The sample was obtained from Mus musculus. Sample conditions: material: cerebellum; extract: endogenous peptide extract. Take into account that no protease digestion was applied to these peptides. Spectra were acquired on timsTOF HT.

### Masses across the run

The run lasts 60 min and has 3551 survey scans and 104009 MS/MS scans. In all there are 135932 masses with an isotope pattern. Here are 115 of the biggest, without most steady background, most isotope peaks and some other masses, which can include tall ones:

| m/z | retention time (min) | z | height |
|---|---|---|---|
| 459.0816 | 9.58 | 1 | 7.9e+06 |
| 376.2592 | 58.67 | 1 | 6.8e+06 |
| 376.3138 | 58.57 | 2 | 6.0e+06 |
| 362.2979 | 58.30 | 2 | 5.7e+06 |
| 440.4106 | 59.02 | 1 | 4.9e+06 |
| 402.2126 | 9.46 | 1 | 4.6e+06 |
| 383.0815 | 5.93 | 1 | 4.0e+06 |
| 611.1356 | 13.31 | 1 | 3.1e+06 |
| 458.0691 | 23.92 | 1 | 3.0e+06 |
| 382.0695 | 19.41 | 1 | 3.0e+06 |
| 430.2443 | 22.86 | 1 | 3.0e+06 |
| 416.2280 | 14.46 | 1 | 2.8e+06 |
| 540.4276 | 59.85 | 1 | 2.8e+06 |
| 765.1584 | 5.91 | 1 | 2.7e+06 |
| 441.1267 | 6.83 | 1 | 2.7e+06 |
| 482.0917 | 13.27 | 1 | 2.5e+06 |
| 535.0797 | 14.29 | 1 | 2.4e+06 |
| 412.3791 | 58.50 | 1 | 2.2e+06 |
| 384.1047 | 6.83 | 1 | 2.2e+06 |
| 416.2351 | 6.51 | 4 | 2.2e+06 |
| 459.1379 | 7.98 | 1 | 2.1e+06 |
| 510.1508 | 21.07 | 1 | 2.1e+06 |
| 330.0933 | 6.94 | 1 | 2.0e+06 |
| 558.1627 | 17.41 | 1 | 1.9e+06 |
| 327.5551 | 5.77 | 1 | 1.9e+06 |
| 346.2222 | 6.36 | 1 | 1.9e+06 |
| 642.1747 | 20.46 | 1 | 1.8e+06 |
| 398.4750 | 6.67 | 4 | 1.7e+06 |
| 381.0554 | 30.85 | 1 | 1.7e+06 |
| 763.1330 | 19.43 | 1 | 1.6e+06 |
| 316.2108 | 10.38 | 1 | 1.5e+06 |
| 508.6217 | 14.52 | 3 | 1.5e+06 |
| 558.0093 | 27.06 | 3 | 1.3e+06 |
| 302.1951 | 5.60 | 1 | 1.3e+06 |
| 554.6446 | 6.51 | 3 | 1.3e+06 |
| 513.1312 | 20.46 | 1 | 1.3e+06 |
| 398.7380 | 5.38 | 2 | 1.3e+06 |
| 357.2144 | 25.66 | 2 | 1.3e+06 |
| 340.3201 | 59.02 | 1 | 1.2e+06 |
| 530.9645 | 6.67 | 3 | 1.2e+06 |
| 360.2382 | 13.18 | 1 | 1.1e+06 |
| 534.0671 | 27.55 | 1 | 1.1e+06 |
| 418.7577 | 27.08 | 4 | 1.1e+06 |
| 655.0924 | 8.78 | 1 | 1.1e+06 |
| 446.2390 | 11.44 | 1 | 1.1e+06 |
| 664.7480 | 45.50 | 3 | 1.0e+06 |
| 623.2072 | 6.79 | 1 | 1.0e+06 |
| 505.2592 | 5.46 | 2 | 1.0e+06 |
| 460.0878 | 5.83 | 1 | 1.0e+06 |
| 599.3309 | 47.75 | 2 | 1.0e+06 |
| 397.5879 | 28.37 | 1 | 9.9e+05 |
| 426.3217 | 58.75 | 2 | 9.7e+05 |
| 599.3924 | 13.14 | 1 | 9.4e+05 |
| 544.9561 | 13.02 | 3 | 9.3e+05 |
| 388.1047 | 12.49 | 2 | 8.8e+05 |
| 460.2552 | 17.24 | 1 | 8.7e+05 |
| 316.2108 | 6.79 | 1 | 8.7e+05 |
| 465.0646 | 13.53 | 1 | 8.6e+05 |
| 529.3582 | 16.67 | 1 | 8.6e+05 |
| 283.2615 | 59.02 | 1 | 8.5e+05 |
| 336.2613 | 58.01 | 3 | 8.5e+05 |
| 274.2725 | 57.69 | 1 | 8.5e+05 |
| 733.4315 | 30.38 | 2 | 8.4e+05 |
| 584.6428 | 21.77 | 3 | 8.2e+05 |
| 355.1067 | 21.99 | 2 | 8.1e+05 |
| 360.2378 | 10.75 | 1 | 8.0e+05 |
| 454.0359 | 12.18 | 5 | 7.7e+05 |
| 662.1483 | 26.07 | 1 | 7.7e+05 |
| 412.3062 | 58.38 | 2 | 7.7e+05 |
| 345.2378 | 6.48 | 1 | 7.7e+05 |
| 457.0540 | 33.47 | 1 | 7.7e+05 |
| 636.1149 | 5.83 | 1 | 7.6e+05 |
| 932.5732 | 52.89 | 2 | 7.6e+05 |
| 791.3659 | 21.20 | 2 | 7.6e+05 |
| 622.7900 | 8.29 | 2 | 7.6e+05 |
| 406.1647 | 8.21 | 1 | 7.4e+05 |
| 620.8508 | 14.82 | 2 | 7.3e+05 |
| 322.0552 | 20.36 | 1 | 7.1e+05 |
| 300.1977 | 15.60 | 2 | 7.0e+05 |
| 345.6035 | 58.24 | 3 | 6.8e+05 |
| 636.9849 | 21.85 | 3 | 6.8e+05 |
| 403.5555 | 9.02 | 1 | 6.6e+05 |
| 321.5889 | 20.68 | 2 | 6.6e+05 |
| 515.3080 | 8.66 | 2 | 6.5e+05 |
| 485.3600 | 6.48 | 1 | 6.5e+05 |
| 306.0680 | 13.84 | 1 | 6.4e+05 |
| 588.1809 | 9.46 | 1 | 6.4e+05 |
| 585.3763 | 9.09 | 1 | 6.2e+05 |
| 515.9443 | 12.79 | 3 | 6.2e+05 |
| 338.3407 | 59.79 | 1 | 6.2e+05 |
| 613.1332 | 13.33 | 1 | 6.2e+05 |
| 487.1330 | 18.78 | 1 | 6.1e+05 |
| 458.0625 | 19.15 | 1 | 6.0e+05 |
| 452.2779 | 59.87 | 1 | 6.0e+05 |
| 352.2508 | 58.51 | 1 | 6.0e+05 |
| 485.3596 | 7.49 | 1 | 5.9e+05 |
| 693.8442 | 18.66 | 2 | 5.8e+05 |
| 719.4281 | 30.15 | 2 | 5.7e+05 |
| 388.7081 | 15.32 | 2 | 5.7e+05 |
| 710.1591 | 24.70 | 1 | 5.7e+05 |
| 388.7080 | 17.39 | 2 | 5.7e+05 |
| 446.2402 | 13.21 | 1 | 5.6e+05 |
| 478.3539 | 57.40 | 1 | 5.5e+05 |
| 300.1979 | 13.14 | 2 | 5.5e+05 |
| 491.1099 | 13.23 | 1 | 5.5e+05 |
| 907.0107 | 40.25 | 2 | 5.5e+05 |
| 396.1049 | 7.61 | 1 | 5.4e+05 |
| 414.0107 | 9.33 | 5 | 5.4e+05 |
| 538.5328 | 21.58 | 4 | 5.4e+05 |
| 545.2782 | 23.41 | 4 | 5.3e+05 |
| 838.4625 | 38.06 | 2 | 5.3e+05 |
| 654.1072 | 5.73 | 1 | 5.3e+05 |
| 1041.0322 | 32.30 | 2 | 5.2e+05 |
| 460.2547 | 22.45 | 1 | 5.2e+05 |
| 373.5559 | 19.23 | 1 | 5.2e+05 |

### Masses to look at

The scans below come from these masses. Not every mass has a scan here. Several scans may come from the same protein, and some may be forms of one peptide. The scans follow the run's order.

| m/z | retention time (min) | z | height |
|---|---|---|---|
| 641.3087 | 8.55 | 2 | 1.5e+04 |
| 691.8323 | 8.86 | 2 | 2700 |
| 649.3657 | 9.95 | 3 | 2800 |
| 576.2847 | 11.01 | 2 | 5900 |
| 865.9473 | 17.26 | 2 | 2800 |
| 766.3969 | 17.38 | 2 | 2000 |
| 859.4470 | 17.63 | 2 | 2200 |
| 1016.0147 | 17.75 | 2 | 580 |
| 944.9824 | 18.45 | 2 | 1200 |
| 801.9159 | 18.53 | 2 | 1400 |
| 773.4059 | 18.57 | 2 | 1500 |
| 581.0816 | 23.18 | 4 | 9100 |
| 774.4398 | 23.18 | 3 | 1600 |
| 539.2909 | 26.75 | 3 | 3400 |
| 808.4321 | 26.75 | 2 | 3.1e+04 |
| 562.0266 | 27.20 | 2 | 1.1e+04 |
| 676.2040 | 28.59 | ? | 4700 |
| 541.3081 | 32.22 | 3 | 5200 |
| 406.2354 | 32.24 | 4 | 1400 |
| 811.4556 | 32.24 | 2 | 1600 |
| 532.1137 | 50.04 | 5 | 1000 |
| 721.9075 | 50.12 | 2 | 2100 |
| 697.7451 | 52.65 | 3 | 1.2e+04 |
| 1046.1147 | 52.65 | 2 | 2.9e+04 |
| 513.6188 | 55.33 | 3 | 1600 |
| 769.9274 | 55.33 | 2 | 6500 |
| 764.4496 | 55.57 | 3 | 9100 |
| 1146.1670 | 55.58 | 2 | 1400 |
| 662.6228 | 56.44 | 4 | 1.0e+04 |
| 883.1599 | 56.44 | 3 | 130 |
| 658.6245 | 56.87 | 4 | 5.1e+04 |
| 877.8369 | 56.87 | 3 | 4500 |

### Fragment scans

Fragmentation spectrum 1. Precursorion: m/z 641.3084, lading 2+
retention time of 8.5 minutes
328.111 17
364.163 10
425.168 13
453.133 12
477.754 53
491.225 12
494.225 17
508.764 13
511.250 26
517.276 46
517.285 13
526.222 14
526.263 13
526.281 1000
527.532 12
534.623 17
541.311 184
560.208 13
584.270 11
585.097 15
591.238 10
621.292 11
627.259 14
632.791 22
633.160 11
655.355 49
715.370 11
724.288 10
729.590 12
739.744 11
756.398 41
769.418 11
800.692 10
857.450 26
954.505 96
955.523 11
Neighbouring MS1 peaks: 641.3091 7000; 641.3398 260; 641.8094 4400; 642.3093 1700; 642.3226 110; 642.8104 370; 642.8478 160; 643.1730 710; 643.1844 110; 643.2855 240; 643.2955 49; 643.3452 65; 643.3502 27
Best hit: DDPPTTNPPTAR
Conf.: high, 99%
Competing matches: n/a
Protein: NADH dehydrogenase [ubiquinone] 1 alpha subcomplex subunit 12 (Ndufa12, Q7TMF3)
Peak annotations:
b3	328.111
b4	425.168
y9 2+	477.754
internal PPTTN	511.250
y10-H2O 2+	517.276
b5	526.222
y10 2+	526.281
y5	541.311
b6	627.259
p-NH3 2+	632.791
y6	655.355
b7-NH3	724.288
y7	756.398
y8	857.450
y9	954.505

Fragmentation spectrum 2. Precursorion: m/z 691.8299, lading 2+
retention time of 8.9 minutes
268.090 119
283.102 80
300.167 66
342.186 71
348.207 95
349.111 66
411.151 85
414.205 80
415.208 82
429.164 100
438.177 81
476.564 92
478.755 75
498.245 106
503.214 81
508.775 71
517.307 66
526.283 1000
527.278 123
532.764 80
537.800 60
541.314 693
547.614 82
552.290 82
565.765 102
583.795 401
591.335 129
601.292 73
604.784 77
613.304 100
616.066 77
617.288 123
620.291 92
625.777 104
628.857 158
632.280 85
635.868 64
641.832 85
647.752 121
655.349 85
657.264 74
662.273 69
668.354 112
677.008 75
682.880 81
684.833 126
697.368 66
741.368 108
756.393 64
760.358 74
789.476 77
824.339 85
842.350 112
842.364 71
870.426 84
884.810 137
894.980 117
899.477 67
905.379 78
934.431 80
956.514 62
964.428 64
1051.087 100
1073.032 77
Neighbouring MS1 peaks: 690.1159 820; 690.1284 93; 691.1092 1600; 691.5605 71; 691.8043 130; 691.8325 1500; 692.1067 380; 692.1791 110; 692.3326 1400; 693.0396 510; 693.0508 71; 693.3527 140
Compared with scan 1, this peptide measures about 101.04 Da heavier. The peaks in common include that scan's y5, y6, y7 and y10 2+. Shifted by that mass: scan 1's b3 to 429.164 (b4 here).
Best hit: TDDPPTTNPPTAR
Conf.: high, 99%
Competing matches: n/a
Protein: NADH dehydrogenase [ubiquinone] 1 alpha subcomplex subunit 12 (Ndufa12, Q7TMF3)
Peak annotations:
b4-H2O	411.151
b4	429.164
y10 2+	526.283
y5	541.314
y11 2+	583.795
y6	655.349
y7	756.393
b8-H2O	824.339
b8	842.350

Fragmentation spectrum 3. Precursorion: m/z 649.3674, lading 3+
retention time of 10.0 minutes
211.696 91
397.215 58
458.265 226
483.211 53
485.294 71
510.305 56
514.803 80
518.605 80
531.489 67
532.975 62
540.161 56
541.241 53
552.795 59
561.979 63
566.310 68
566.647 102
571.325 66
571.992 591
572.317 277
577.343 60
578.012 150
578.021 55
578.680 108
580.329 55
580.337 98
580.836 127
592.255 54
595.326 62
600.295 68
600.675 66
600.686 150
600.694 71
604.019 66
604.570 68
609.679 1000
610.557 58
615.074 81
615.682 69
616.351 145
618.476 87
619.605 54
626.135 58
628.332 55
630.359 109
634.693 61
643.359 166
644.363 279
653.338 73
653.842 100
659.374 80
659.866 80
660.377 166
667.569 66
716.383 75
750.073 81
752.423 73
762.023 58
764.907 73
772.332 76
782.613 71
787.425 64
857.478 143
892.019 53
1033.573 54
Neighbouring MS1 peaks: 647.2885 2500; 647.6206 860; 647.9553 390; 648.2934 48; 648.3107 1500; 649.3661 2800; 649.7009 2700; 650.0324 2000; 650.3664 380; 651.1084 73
Best hit: (+42.01)-GDKGTRVFKKASPNGKLT
Conf.: fairly high, 90%
Competing matches: n/a
Protein: Beta-arrestin-1 (Arrb1, Q8BWG8)
Peak annotations:
y9 2+	458.265
b5-H2O	483.211
b10-H2O 2+	571.325
y16 3+	578.012
b10 2+	580.329
y17 3+	616.351
p-H2O 3+	643.359
b12 2+	659.374
y7	716.383
b14 2+	764.907
y8	787.425
b16 2+	857.478

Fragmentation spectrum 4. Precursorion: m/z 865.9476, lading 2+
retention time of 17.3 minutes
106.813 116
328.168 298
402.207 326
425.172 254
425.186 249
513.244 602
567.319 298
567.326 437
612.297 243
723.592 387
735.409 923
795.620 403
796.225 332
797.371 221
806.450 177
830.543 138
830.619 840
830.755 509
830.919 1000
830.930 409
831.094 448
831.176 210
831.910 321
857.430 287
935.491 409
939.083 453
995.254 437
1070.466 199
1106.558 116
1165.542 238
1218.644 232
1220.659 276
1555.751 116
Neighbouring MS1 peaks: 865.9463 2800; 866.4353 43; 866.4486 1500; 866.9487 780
Best hit: AQGGAQPSVEAPAPPRPT
Conf.: fairly high, 90%
Competing matches: n/a
Protein: Mitochondrial glutamate carrier 1 (Slc25a22, Q9D6M3)
Peak annotations:
b6	513.244
y5	567.326
y7	735.409
y8	806.450
p-NH3 2+	857.430
y9	935.491
y12	1218.644

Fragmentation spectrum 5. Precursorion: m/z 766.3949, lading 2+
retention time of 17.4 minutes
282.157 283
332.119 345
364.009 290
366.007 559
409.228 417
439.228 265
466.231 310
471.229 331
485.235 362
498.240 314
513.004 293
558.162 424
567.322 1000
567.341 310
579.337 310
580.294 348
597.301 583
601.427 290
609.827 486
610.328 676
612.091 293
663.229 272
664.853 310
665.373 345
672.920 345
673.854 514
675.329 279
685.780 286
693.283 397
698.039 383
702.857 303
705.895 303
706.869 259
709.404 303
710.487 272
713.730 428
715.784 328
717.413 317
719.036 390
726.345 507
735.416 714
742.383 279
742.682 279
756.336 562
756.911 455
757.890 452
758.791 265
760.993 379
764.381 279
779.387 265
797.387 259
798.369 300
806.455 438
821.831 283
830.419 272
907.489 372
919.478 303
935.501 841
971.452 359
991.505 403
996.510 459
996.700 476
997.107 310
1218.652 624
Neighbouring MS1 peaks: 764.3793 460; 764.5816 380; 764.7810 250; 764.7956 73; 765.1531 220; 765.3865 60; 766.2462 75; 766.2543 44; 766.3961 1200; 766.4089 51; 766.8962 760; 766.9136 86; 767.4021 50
Against scan 4, this peptide measures about 199.11 Da lighter. The peaks in common include that scan's y5, y7, y8, y9 and y12.
Best hit: GGAQPSVEAPAPPRPT
Conf.: high, 99%
Competing matches: n/a
Protein: Mitochondrial glutamate carrier 1 (Slc25a22, Q9D6M3)
Peak annotations:
b6	498.240
y5	567.322
b7	597.301
y12 2+	609.827
y12 2+ M+1	610.328
y13-H2O 2+	664.853
y13 2+	673.854
b15 2+	706.869
y7-H2O	717.413
b8	726.345
y7	735.416
p-NH3 2+	757.890
b9	797.387
y8	806.455
y9	935.501
y12	1218.652

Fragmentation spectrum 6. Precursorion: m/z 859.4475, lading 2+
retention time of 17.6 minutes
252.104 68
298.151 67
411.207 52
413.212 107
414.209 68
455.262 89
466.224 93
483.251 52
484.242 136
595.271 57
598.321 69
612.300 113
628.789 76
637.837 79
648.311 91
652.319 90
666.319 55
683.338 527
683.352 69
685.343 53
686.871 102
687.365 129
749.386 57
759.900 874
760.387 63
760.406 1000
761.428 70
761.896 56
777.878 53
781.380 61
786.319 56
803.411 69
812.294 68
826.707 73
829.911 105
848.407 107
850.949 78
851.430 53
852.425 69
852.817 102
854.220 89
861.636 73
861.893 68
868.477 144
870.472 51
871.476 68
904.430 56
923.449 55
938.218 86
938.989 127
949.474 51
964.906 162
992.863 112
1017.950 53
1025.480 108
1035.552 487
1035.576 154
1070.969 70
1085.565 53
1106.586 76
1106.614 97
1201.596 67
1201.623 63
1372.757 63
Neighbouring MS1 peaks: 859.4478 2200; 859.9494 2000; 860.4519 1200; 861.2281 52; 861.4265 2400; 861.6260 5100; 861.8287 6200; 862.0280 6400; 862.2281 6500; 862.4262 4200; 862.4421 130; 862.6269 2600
Best hit: AQPSVEAPAPPRPTATQ
Conf.: fairly high, 90%
Competing matches: n/a
Protein: Mitochondrial glutamate carrier 1 (Slc25a22, Q9D6M3)
Peak annotations:
a5	455.262
b5-NH3	466.224
b5	483.251
internal PSVEA	484.242
b6-NH3	595.271
b6	612.300
b7-NH3	666.319
b7	683.338
y15 2+	759.900
y15 2+ M+1	760.406
p-NH3 2+	850.949
b9	851.430
y10	1035.552
y11	1106.586
b12	1201.623

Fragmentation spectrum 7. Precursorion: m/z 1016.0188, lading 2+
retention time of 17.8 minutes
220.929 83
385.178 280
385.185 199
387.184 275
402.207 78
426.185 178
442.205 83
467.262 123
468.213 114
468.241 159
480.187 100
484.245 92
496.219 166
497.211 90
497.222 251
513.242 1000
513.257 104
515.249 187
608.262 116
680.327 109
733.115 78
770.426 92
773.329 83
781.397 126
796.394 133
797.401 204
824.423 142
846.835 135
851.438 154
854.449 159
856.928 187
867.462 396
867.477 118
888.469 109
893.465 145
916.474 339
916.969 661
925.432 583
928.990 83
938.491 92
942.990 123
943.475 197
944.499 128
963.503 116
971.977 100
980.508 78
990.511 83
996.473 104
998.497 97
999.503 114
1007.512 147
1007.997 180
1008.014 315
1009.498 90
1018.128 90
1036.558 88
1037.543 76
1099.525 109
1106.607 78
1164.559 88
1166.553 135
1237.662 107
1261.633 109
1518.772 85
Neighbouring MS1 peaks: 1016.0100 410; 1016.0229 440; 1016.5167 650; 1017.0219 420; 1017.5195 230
Compared with scan 4, the neutral mass is about 300.14 Da heavier. The peaks in common include that scan's b6. Moved by the same mass: that scan's y5 to 867.462 (y8 here), y8 to 1106.607 (y11 here), y12 to 1518.772 (y15 here).
Best hit: AQGGAQPSVEAPAPPRPTATQ
Conf.: high, 99%
Competing matches: n/a
Protein: Mitochondrial glutamate carrier 1 (Slc25a22, Q9D6M3)
Peak annotations:
b5	385.185
b6-NH3	496.219
b6	513.242
y7	770.426
b9	796.394
b17-H2O 2+	797.401
b18 2+	856.928
y8	867.462
y19 2+	916.474
y19 2+ M+1	916.969
b10	925.432
y9	938.491
b20 2+	942.990
y20-NH3 2+	971.977
y20 2+	980.508
b11	996.473
p-NH3 2+	1007.512
p-NH3 2+ M+1	1008.014
y11	1106.607
b13	1164.559
b14	1261.633
y15	1518.772

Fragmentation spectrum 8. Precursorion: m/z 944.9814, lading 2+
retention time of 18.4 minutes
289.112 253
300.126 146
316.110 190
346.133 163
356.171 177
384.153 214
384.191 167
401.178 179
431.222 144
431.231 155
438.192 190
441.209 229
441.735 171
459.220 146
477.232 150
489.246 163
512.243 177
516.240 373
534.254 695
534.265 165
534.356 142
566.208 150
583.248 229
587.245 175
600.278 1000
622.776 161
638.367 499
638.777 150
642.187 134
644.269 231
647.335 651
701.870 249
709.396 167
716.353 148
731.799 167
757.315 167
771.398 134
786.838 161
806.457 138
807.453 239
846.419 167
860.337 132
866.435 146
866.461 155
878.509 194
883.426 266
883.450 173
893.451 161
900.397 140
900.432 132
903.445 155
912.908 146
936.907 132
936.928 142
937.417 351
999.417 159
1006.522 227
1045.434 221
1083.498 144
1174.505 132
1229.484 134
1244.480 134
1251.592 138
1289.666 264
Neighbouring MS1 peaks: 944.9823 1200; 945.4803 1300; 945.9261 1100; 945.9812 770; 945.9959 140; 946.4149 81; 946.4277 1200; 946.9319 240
Best hit: SAQGGAQPSVEAPAPPRPTA
Conf.: fairly high, 90%
Competing matches: n/a
Protein: Mitochondrial glutamate carrier 1 (Slc25a22, Q9D6M3)
Peak annotations:
b5-NH3	384.153
b5	401.178
b7-NH3	583.248
b7	600.278
y6	638.367
y7	709.396
y8	806.457
b10	883.426
y10	1006.522
b12	1083.498
b14	1251.592
y13	1289.666

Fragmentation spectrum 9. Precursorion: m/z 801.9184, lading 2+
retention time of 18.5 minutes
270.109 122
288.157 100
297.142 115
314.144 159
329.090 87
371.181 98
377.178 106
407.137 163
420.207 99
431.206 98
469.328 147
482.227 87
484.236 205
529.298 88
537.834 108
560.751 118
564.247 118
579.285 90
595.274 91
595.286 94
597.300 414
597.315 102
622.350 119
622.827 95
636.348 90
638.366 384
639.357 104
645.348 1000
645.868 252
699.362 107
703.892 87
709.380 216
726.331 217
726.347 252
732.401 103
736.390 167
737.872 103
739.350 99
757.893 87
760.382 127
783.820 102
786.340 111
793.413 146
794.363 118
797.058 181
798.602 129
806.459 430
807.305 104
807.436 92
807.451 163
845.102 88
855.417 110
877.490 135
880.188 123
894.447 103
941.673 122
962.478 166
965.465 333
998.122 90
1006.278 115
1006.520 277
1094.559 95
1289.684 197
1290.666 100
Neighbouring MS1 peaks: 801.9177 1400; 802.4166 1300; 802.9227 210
Against scan 5, the neutral mass is about 71.05 Da heavier. Recurring here: that scan's b7 and b8. Moved by the same mass, divided by the ion's charge: scan 5's y5 to 638.366 (y6 here), y7 to 806.459 (y8 here), y8 to 877.490 (y9 here), y12 to 1289.684 (y13 here), y12 2+ to 645.348 (y13 2+ here).
Best hit: GGAQPSVEAPAPPRPTA
Conf.: high, 99%
Competing matches: n/a
Protein: Mitochondrial glutamate carrier 1 (Slc25a22, Q9D6M3)
Peak annotations:
y3	288.157
b4	314.144
b7-H2O	579.285
b7	597.300
y13-H2O 2+	636.348
y6	638.366
y13 2+	645.348
y14 2+	709.380
b8	726.347
y15-NH3 2+	736.390
p-NH3 2+	793.413
y8	806.459
y9	877.490
b10	894.447
b11	965.465
y10	1006.520
y13	1289.684

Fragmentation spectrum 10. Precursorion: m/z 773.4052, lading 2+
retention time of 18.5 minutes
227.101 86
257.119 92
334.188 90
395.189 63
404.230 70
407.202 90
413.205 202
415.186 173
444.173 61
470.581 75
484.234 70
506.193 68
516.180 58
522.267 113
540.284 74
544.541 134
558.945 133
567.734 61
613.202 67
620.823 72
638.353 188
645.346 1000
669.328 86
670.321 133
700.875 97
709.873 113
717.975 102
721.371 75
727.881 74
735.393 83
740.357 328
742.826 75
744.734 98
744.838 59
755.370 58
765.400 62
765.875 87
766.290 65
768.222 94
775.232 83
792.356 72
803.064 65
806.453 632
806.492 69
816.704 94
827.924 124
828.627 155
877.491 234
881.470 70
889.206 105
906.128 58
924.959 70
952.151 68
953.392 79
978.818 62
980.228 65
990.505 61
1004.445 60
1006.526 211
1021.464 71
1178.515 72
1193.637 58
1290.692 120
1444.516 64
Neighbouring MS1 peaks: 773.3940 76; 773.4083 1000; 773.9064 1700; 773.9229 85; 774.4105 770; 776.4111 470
Relative to scan 9, this peptide measures about 57.03 Da lighter. Shared peaks include that scan's y6, y8, y9, y10 and y13 2+. Moved by the same mass: scan 9's b7 to 540.284 (b6 here), b8 to 669.328 (b7 here).
Best hit: GAQPSVEAPAPPRPTA
Conf.: fairly high, 90%
Competing matches: n/a
Protein: Mitochondrial glutamate carrier 1 (Slc25a22, Q9D6M3)
Peak annotations:
internal PSVE	413.205
b6-H2O	522.267
b6	540.284
b13-H2O 2+	620.823
y6	638.353
y13 2+	645.346
b7	669.328
y14-NH3 2+	700.875
b8	740.357
y8	806.453
y9	877.491
y10	1006.526

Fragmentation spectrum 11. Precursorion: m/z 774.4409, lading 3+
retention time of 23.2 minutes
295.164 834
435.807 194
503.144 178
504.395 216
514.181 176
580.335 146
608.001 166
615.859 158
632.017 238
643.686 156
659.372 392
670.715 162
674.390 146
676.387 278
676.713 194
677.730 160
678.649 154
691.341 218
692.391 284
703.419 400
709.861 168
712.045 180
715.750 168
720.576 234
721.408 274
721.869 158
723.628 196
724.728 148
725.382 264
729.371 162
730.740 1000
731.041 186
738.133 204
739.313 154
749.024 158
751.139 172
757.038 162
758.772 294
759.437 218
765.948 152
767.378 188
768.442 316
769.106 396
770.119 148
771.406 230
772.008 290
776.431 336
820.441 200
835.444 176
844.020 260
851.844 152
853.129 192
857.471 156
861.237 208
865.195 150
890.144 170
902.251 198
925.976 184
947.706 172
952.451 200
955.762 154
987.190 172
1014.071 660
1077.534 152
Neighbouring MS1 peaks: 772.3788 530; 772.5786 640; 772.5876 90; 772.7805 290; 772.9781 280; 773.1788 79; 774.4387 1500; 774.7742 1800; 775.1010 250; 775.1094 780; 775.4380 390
Against scan 3, the neutral mass is about 375.22 Da heavier. The peaks in common include scan 3's b10 2+, b12 2+ and b16 2+.
Best hit: (+42.01)-GDKGTRVFKKASPNGKLTVYL
Conf.: fairly high, 90%
Competing matches: n/a
Protein: Beta-arrestin-1 (Arrb1, Q8BWG8)
Peak annotations:
y2	295.164
b10 2+	580.335
b11 2+	615.859
b12 2+	659.372
p-H2O 3+	768.442
b16 2+	857.471
b19 2+	1014.071

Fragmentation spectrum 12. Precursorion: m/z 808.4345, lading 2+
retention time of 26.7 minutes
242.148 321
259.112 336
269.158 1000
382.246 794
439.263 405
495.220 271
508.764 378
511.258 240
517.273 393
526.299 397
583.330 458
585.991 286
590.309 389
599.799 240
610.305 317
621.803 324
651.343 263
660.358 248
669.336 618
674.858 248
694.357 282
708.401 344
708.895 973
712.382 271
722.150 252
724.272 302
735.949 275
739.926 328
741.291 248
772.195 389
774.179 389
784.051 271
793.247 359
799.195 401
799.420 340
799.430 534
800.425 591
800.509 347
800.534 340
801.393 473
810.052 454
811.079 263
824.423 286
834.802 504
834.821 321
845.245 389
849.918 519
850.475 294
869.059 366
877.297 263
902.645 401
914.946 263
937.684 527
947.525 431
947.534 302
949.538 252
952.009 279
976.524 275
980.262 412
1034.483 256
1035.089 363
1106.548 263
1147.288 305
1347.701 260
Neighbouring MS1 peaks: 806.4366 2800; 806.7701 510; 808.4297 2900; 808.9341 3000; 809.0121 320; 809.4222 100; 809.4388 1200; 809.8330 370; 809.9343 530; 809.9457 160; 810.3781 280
Best hit: (+42.01)-ASPSRQPPLGGSGLLH
Conf.: high, 99%
Competing matches: n/a
Protein: LysM and putative peptidoglycan-binding domain-containing protein 1 (Lysmd1, Q9D0E3)
Peak annotations:
y2	269.158
y3	382.246
y4	439.263
b10-NH3 2+	508.764
b10 2+	517.273
y5	526.299
y6	583.330
y13-NH3 2+	651.343
b6	669.336
y14 2+	708.401
p-H2O 2+	799.430
y9	850.475
y10	947.534
b9	976.524
b14	1347.701

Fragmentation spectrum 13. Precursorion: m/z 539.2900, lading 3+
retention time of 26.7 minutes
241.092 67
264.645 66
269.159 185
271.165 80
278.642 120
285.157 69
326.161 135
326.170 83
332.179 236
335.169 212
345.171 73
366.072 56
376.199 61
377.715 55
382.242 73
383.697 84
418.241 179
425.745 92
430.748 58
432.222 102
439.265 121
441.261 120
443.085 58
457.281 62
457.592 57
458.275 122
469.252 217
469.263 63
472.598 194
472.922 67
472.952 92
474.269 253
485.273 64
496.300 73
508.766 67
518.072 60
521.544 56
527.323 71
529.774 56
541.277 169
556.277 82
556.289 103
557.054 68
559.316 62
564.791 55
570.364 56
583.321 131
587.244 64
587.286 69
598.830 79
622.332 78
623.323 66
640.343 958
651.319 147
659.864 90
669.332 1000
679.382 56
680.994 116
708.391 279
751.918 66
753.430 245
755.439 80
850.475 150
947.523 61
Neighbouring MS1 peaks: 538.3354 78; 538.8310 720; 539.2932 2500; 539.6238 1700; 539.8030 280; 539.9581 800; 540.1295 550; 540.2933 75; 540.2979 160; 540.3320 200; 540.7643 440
The same neutral mass as scan 12, at another charge and at about the same time. Shared peaks include scan 12's b6, y2, y3, y4, y6, y9, y10 and y14 2+.
Best hit: (+42.01)-ASPSRQPPLGGSGLLH
Conf.: high, 99%
Competing matches: n/a
Protein: LysM and putative peptidoglycan-binding domain-containing protein 1 (Lysmd1, Q9D0E3)
Peak annotations:
y2	269.159
b6-H2O 2+	326.161
b6 2+	335.169
y3	382.242
b7 2+	383.697
y9 2+	425.745
b8 2+	432.222
y4	439.265
internal PSRQ	469.252
y14 3+	472.598
y10 2+	474.269
b10-NH3 2+	508.766
b5	541.277
y6	583.321
y7-H2O	622.332
y7	640.343
b6-H2O	651.319
y13 2+	659.864
b6	669.332
y14 2+	708.391
y15 2+	751.918
y8	753.430
y9	850.475
y10	947.523

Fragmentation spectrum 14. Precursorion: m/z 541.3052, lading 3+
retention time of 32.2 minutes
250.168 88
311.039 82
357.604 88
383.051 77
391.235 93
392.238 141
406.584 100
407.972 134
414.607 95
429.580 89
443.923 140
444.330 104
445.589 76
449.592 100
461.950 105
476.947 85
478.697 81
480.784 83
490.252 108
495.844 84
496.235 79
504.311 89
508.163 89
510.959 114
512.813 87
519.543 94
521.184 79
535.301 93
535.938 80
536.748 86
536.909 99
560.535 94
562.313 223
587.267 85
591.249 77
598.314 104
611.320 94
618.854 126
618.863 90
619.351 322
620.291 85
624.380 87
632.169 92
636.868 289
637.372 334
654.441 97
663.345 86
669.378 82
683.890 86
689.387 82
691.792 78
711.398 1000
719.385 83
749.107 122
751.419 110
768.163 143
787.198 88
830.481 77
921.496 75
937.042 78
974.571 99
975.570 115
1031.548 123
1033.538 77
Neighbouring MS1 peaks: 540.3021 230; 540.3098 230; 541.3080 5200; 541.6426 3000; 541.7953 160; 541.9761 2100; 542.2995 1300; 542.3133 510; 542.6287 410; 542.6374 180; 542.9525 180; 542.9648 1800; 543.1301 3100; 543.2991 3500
Best hit: TVGQLYKEQLAKLM
Conf.: fairly high, 90%
Competing matches: n/a
Protein: Myosin-9 (Myh9, Q8VDD5)
Peak annotations:
y3	391.235
y8 2+	480.784
p-H2O 3+	535.301
y9 2+	562.313
y10 2+	618.854
y12 2+	711.398

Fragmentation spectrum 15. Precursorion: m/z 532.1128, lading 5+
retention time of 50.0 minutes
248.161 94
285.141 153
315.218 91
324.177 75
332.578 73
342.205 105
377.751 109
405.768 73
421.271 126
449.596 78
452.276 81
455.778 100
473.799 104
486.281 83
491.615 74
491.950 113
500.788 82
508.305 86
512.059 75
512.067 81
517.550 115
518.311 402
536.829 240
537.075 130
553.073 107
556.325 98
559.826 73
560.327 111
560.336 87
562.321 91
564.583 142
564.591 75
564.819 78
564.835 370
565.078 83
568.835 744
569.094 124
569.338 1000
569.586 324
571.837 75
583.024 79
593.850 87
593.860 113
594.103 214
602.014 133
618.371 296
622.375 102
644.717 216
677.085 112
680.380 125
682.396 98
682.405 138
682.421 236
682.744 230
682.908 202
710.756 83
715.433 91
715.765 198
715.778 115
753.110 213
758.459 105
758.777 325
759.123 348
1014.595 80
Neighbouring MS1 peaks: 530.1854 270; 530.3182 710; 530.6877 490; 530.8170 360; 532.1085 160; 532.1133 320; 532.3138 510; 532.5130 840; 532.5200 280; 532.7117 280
Best hit: (+42.01)-ELVEVLKRGVQQVTGHGGLRGLLR
Conf.: high, 99%
Competing matches: n/a
Protein: NADH dehydrogenase [ubiquinone] 1 alpha subcomplex subunit 12 (Ndufa12, Q7TMF3)
Peak annotations:
b2	285.141
y8 2+	421.271
y10 2+	518.311
y11-H2O 2+	559.826
b15 3+	560.327
y11 2+	568.835
y11 2+ M+1	569.338
y17 3+	602.014
y12 2+	618.371
y18 3+	644.717
y13 2+	682.396
y19 3+	682.405
y19 3+ M+1	682.744
y20 3+	715.433
y20 3+ M+1	715.765
y21 3+	758.459
y19-NH3 2+	1014.595

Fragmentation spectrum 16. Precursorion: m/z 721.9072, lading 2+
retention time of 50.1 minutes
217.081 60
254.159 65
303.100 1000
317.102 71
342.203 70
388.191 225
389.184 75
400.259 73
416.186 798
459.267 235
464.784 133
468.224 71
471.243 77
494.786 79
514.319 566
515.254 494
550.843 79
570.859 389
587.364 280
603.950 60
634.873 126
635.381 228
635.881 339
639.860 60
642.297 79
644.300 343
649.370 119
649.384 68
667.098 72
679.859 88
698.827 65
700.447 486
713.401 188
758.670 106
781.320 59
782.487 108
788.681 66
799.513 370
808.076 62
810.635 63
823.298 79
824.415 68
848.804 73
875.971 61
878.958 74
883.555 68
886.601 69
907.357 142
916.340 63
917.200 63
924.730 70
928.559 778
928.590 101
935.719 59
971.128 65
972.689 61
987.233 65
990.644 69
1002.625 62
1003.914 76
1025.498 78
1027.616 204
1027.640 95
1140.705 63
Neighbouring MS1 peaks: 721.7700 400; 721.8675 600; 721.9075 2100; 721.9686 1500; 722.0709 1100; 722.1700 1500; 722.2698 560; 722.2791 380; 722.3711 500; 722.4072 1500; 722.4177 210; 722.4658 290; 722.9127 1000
Best hit: (+42.01)-MELVEVLKRGVQ
Conf.: high, 99%
Competing matches: n/a
Protein: NADH dehydrogenase [ubiquinone] 1 alpha subcomplex subunit 12 (Ndufa12, Q7TMF3)
Peak annotations:
b2	303.100
internal ELV	342.203
a3	388.191
y7 2+	400.259
b3	416.186
y4	459.267
y8 2+	464.784
internal ELVE	471.243
y9 2+	514.319
b4	515.254
y10 2+	570.859
y5	587.364
y11 2+	635.381
y11 2+ M+1	635.881
b11-H2O 2+	639.860
b5	644.300
y6	700.447
p-NH3 2+	713.401
y7-NH3	782.487
y7	799.513
y8	928.559
y9	1027.616
y10	1140.705

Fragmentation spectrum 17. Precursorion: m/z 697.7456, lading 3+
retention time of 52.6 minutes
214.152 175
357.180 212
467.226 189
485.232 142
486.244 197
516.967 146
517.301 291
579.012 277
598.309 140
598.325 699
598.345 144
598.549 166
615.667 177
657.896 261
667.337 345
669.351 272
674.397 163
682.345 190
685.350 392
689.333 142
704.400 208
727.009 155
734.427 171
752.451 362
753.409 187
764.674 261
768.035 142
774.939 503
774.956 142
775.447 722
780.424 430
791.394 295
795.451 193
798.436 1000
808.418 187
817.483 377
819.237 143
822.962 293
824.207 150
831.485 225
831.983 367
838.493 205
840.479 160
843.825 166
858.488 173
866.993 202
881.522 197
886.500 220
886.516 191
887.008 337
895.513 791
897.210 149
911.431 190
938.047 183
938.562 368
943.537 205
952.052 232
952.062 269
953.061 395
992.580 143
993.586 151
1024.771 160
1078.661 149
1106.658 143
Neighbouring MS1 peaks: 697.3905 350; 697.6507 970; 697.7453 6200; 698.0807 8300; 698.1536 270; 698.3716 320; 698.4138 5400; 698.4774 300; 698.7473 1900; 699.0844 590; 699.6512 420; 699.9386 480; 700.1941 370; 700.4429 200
Best hit: (+42.01)-ADKQISLPAKLINGGIAGLIG
Conf.: high, 99%
Competing matches: n/a
Protein: Mitochondrial glutamate carrier 1 (Slc25a22, Q9D6M3)
Peak annotations:
b3	357.180
b4-H2O	467.226
b4	485.232
b5	598.325
b6-H2O	667.337
b6	685.350
b15 2+	774.939
b15 2+ M+1	775.447
b7-H2O	780.424
b7	798.436
b16-NH3 2+	822.962
b16 2+	831.485
b16 2+ M+1	831.983
b17-NH3 2+	858.488
b17 2+	866.993
b18-H2O 2+	886.500
b18-NH3 2+	887.008
b18 2+	895.513
b19-NH3 2+	943.537
b19 2+	952.052

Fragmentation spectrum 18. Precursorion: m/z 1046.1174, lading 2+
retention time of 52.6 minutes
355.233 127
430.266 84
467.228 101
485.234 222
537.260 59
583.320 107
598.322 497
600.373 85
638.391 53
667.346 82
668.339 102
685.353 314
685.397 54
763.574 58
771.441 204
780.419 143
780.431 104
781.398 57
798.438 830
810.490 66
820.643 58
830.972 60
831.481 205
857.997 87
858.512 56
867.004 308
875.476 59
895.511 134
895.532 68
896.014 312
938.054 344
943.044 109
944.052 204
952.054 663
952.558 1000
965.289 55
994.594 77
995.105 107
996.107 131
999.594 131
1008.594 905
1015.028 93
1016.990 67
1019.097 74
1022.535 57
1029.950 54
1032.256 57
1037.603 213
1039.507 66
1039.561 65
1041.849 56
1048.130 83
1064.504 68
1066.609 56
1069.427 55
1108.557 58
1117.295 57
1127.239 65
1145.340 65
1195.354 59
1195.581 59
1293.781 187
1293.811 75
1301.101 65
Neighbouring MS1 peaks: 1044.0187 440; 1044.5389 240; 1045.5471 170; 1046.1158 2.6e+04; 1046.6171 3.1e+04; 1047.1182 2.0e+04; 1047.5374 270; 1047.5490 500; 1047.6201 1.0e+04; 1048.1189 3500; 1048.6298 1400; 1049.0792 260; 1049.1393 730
The same neutral mass as scan 17, in a different charge state and at about the same time. Recurring here: that scan's b4, b5, b6, b7, b16 2+, b17 2+, b18 2+ and b19 2+.
Best hit: (+42.01)-ADKQISLPAKLINGGIAGLIG
Conf.: high, 99%
Competing matches: n/a
Protein: Mitochondrial glutamate carrier 1 (Slc25a22, Q9D6M3)
Peak annotations:
internal IAGL	355.233
y5	430.266
b4-H2O	467.228
b4	485.234
b5	598.322
y7	600.373
b6-H2O	667.346
b6	685.353
y9	771.441
b7-H2O	780.419
b7-NH3	781.398
b7	798.438
b16 2+	831.481
b17-H2O 2+	857.997
b17 2+	867.004
b18 2+	895.511
b19-H2O 2+	943.044
b19 2+	952.054
b19 2+ M+1	952.558
b20-H2O 2+	999.594
b20 2+	1008.594
p-NH3 2+	1037.603
y14	1293.781

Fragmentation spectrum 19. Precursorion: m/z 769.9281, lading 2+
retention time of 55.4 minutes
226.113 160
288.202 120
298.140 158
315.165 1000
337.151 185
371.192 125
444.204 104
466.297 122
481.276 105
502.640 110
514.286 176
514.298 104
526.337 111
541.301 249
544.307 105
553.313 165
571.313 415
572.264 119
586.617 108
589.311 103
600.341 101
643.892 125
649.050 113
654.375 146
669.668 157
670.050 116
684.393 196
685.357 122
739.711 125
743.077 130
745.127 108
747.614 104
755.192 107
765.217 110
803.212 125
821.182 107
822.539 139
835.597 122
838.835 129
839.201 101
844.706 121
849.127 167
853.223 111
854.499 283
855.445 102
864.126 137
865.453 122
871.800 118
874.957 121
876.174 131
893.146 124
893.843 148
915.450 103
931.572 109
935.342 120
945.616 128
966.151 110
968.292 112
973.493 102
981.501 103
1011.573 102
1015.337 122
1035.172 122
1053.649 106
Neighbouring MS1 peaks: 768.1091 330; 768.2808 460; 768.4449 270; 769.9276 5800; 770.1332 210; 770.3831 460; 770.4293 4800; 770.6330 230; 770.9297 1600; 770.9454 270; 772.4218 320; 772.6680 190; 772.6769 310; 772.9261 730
Best hit: GIAESLLGLLQEPQA
Conf.: high, 99%
Competing matches: n/a
Protein: Mitochondrial glutamate carrier 1 (Slc25a22, Q9D6M3)
Peak annotations:
y3-NH3	298.140
y3	315.165
b4	371.192
y4	444.204
b6	571.313
y5	572.264
b7	684.393
y6	685.357
b9	854.499
y8	855.445

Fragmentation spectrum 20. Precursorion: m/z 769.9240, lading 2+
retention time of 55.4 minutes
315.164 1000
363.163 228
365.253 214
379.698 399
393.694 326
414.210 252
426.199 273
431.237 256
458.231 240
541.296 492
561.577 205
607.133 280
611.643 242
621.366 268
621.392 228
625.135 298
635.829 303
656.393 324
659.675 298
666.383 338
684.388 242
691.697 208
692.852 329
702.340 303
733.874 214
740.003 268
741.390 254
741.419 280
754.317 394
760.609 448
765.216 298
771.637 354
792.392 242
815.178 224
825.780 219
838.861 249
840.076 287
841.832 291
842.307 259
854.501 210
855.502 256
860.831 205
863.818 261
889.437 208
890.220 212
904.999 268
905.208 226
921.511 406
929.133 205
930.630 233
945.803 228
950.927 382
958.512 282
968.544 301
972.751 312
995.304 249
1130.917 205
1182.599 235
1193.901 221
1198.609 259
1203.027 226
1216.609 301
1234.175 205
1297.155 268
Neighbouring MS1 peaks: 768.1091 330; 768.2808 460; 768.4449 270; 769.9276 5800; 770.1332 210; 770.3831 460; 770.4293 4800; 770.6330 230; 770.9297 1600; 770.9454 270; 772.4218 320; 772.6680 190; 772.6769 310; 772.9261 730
The same precursor as scan 19 and at about the same time. The peaks in common include that scan's b7, b9 and y3.
Best hit: GIAESLLGLLQEPQA
Conf.: fairly high, 90%
Competing matches: n/a
Protein: Mitochondrial glutamate carrier 1 (Slc25a22, Q9D6M3)
Peak annotations:
y3	315.164
y4-H2O	426.199
b5	458.231
b7-H2O	666.383
b7	684.388
b8	741.419
b9	854.501
y9	968.544

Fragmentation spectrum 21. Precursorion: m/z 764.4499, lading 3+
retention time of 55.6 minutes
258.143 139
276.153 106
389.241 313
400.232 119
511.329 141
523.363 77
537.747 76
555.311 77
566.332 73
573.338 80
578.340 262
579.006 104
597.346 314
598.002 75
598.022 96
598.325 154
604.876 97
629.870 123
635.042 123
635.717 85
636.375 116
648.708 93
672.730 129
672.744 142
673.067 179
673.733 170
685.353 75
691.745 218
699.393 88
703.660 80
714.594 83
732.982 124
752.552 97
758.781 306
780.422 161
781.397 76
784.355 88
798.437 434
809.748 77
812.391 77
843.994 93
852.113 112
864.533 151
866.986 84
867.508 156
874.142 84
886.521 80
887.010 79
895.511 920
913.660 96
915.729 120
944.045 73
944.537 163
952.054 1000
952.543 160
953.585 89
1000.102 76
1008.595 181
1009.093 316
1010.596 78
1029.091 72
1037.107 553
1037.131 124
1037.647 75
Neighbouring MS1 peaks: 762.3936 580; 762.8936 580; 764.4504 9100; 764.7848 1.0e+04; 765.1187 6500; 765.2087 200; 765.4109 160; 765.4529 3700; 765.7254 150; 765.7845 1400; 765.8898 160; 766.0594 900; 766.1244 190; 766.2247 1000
Compared with scan 18, this peptide measures about 200.11 Da heavier. Shared peaks include scan 18's b5, b6, b7, b18 2+, b19 2+ and b20 2+.
Best hit: (+42.01)-ADKQISLPAKLINGGIAGLIGVT
Conf.: fairly high, 90%
Competing matches: n/a
Protein: Mitochondrial glutamate carrier 1 (Slc25a22, Q9D6M3)
Peak annotations:
y3-H2O	258.143
y3	276.153
y4	389.241
internal PAKLI	523.363
b5	598.325
b6	685.353
p-NH3 3+	758.781
b7-H2O	780.422
b7	798.437
b18-NH3 2+	887.010
b18 2+	895.511
b19 2+	952.054
b20 2+	1008.595
b20 2+ M+1	1009.093
b21 2+	1037.107

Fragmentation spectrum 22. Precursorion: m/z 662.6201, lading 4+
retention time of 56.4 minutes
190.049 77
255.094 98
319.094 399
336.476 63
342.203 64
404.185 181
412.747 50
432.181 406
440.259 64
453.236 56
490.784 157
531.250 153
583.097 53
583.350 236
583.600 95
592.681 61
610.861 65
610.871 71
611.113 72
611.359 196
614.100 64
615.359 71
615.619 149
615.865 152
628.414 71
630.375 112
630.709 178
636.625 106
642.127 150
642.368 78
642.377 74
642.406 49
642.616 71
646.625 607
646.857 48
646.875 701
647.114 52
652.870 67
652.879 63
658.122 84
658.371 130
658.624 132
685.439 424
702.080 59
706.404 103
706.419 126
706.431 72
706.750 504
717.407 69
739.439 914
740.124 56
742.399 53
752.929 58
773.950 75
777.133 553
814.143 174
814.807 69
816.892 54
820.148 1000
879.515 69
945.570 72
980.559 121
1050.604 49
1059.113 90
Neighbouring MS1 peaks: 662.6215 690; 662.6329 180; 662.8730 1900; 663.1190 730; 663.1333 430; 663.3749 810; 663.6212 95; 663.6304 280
Best hit: (+42.01)-M(+15.99)ELVEVLKRGVQQVTGHGGLRGLL
Conf.: fairly high, 90%
Competing matches: n/a
Protein: NADH dehydrogenase [ubiquinone] 1 alpha subcomplex subunit 12 (Ndufa12, Q7TMF3)
Peak annotations:
b2	319.094
internal ELV	342.203
a3	404.185
b3	432.181
y9 2+	440.259
y10 2+	490.784
b4	531.250
y22 4+	583.097
y17 3+	592.681
y23 4+	615.359
y6	628.414
y18 3+	630.375
y18 3+ M+1	630.709
p-CH4SO 4+	646.625
p-CH4SO 4+ M+1	646.875
p-H2O 4+	658.122
p-NH3 4+	658.371
p-NH3 4+ M+1	658.624
y7	685.439
y20 3+	706.419
y21 3+	739.439
y22 3+	777.133
y23 3+	820.148
y9	879.515
y10	980.559
y20-NH3 2+	1050.604
y20 2+	1059.113

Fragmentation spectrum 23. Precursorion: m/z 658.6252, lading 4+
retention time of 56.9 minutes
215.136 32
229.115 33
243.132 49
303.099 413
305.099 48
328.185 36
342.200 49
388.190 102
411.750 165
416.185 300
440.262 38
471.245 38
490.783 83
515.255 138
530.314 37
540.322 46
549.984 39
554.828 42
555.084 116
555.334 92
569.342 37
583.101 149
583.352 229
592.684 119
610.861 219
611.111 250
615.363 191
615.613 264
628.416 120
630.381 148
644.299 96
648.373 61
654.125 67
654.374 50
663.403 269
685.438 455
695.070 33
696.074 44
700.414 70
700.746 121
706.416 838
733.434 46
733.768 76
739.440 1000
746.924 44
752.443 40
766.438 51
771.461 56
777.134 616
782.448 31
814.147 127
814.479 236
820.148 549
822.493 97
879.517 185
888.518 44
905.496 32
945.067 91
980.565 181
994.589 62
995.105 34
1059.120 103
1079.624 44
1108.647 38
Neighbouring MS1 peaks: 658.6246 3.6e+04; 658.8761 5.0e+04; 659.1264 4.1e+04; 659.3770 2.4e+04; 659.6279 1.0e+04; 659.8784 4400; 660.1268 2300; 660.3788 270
Against scan 22, the neutral mass is about 15.98 Da lighter. Recurring here: scan 22's y18 3+, y20 2+, y20 3+, y21 3+, y22 3+, y22 4+, y23 3+ and y23 4+.
Best hit: (+42.01)-MELVEVLKRGVQQVTGHGGLRGLL
Conf.: high, 99%
Competing matches: n/a
Protein: NADH dehydrogenase [ubiquinone] 1 alpha subcomplex subunit 12 (Ndufa12, Q7TMF3)
Peak annotations:
b2	303.099
internal VEV	328.185
internal ELV	342.200
a3	388.190
y8 2+	411.750
b3	416.185
y9 2+	440.262
internal ELVE	471.245
y10 2+	490.783
b4	515.255
y11 2+	540.322
y16 3+	549.984
y21 4+	554.828
y22 4+	583.101
y22 4+ M+1	583.352
y17 3+	592.684
y23 4+	615.363
y23 4+ M+1	615.613
y6	628.416
y18 3+	630.381
b5	644.299
p-H2O 4+	654.125
p-NH3 4+	654.374
y19 3+	663.403
y7	685.438
y20 3+	706.416
y21 3+	739.440
y22 3+	777.134
y23 3+	820.148
y8	822.493
y9	879.517
y17 2+	888.518
b16 2+	905.496
y18 2+	945.067
y10	980.565
y19 2+	994.589
y20 2+	1059.120
y11	1079.624
y21 2+	1108.647

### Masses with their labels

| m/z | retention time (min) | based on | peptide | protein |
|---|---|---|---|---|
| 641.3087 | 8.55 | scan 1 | DDPPTTNPPTAR | Ndufa12 |
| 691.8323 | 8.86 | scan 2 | TDDPPTTNPPTAR | Ndufa12 |
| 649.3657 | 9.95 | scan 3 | (+42.01)-GDKGTRVFKKASPNGKLT | Arrb1 |
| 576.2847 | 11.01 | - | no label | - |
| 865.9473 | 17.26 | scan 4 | AQGGAQPSVEAPAPPRPT | Slc25a22 |
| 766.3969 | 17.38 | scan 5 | GGAQPSVEAPAPPRPT | Slc25a22 |
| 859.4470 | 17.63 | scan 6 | AQPSVEAPAPPRPTATQ | Slc25a22 |
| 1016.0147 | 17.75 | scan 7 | AQGGAQPSVEAPAPPRPTATQ | Slc25a22 |
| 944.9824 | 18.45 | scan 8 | SAQGGAQPSVEAPAPPRPTA | Slc25a22 |
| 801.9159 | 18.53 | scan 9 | GGAQPSVEAPAPPRPTA | Slc25a22 |
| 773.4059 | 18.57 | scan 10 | GAQPSVEAPAPPRPTA | Slc25a22 |
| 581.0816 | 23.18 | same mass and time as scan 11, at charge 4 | (+42.01)-GDKGTRVFKKASPNGKLTVYL | Arrb1 |
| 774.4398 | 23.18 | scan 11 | (+42.01)-GDKGTRVFKKASPNGKLTVYL | Arrb1 |
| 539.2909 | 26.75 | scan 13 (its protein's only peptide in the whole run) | (+42.01)-ASPSRQPPLGGSGLLH | Lysmd1 (rests on one peptide) |
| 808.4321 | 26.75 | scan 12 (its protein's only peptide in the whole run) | (+42.01)-ASPSRQPPLGGSGLLH | Lysmd1 (rests on one peptide) |
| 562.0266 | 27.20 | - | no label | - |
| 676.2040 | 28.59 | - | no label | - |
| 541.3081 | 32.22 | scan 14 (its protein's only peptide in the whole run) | TVGQLYKEQLAKLM | Myh9 (rests on one peptide) |
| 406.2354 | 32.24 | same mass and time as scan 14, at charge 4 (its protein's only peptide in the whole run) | TVGQLYKEQLAKLM | Myh9 (rests on one peptide) |
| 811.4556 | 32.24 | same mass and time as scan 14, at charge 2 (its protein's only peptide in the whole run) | TVGQLYKEQLAKLM | Myh9 (rests on one peptide) |
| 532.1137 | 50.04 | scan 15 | (+42.01)-ELVEVLKRGVQQVTGHGGLRGLLR | Ndufa12 |
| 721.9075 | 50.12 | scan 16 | (+42.01)-MELVEVLKRGVQ | Ndufa12 |
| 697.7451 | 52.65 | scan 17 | (+42.01)-ADKQISLPAKLINGGIAGLIG | Slc25a22 |
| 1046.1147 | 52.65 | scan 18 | (+42.01)-ADKQISLPAKLINGGIAGLIG | Slc25a22 |
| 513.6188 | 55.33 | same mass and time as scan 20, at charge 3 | GIAESLLGLLQEPQA | Slc25a22 |
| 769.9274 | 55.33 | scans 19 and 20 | GIAESLLGLLQEPQA | Slc25a22 |
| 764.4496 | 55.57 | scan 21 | (+42.01)-ADKQISLPAKLINGGIAGLIGVT | Slc25a22 |
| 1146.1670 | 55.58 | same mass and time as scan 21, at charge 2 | (+42.01)-ADKQISLPAKLINGGIAGLIGVT | Slc25a22 |
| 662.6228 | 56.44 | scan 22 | (+42.01)-M(+15.99)ELVEVLKRGVQQVTGHGGLRGLL | Ndufa12 |
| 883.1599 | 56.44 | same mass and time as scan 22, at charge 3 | (+42.01)-M(+15.99)ELVEVLKRGVQQVTGHGGLRGLL | Ndufa12 |
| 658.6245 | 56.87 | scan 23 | (+42.01)-MELVEVLKRGVQQVTGHGGLRGLL | Ndufa12 |
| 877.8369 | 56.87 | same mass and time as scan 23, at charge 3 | (+42.01)-MELVEVLKRGVQQVTGHGGLRGLL | Ndufa12 |

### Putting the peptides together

- Scans 1, 2, 15, 16, 22 and 23: 5 peptides of NADH dehydrogenase [ubiquinone] 1 alpha subcomplex subunit 12 (Ndufa12, Q7TMF3). These scans cover residues 1-25 and 94-106 of its 145 residues.
- Scans 3 and 11: 2 peptides of Beta-arrestin-1 (Arrb1, Q8BWG8). These scans cover residues 2-22 of its 418 residues.
- Scans 4, 5, 6, 7, 8, 9, 10, 17, 18, 19, 20 and 21: 10 peptides of Mitochondrial glutamate carrier 1 (Slc25a22, Q9D6M3). These scans cover residues 2-24, 151-172 and 309-323 of its 323 residues.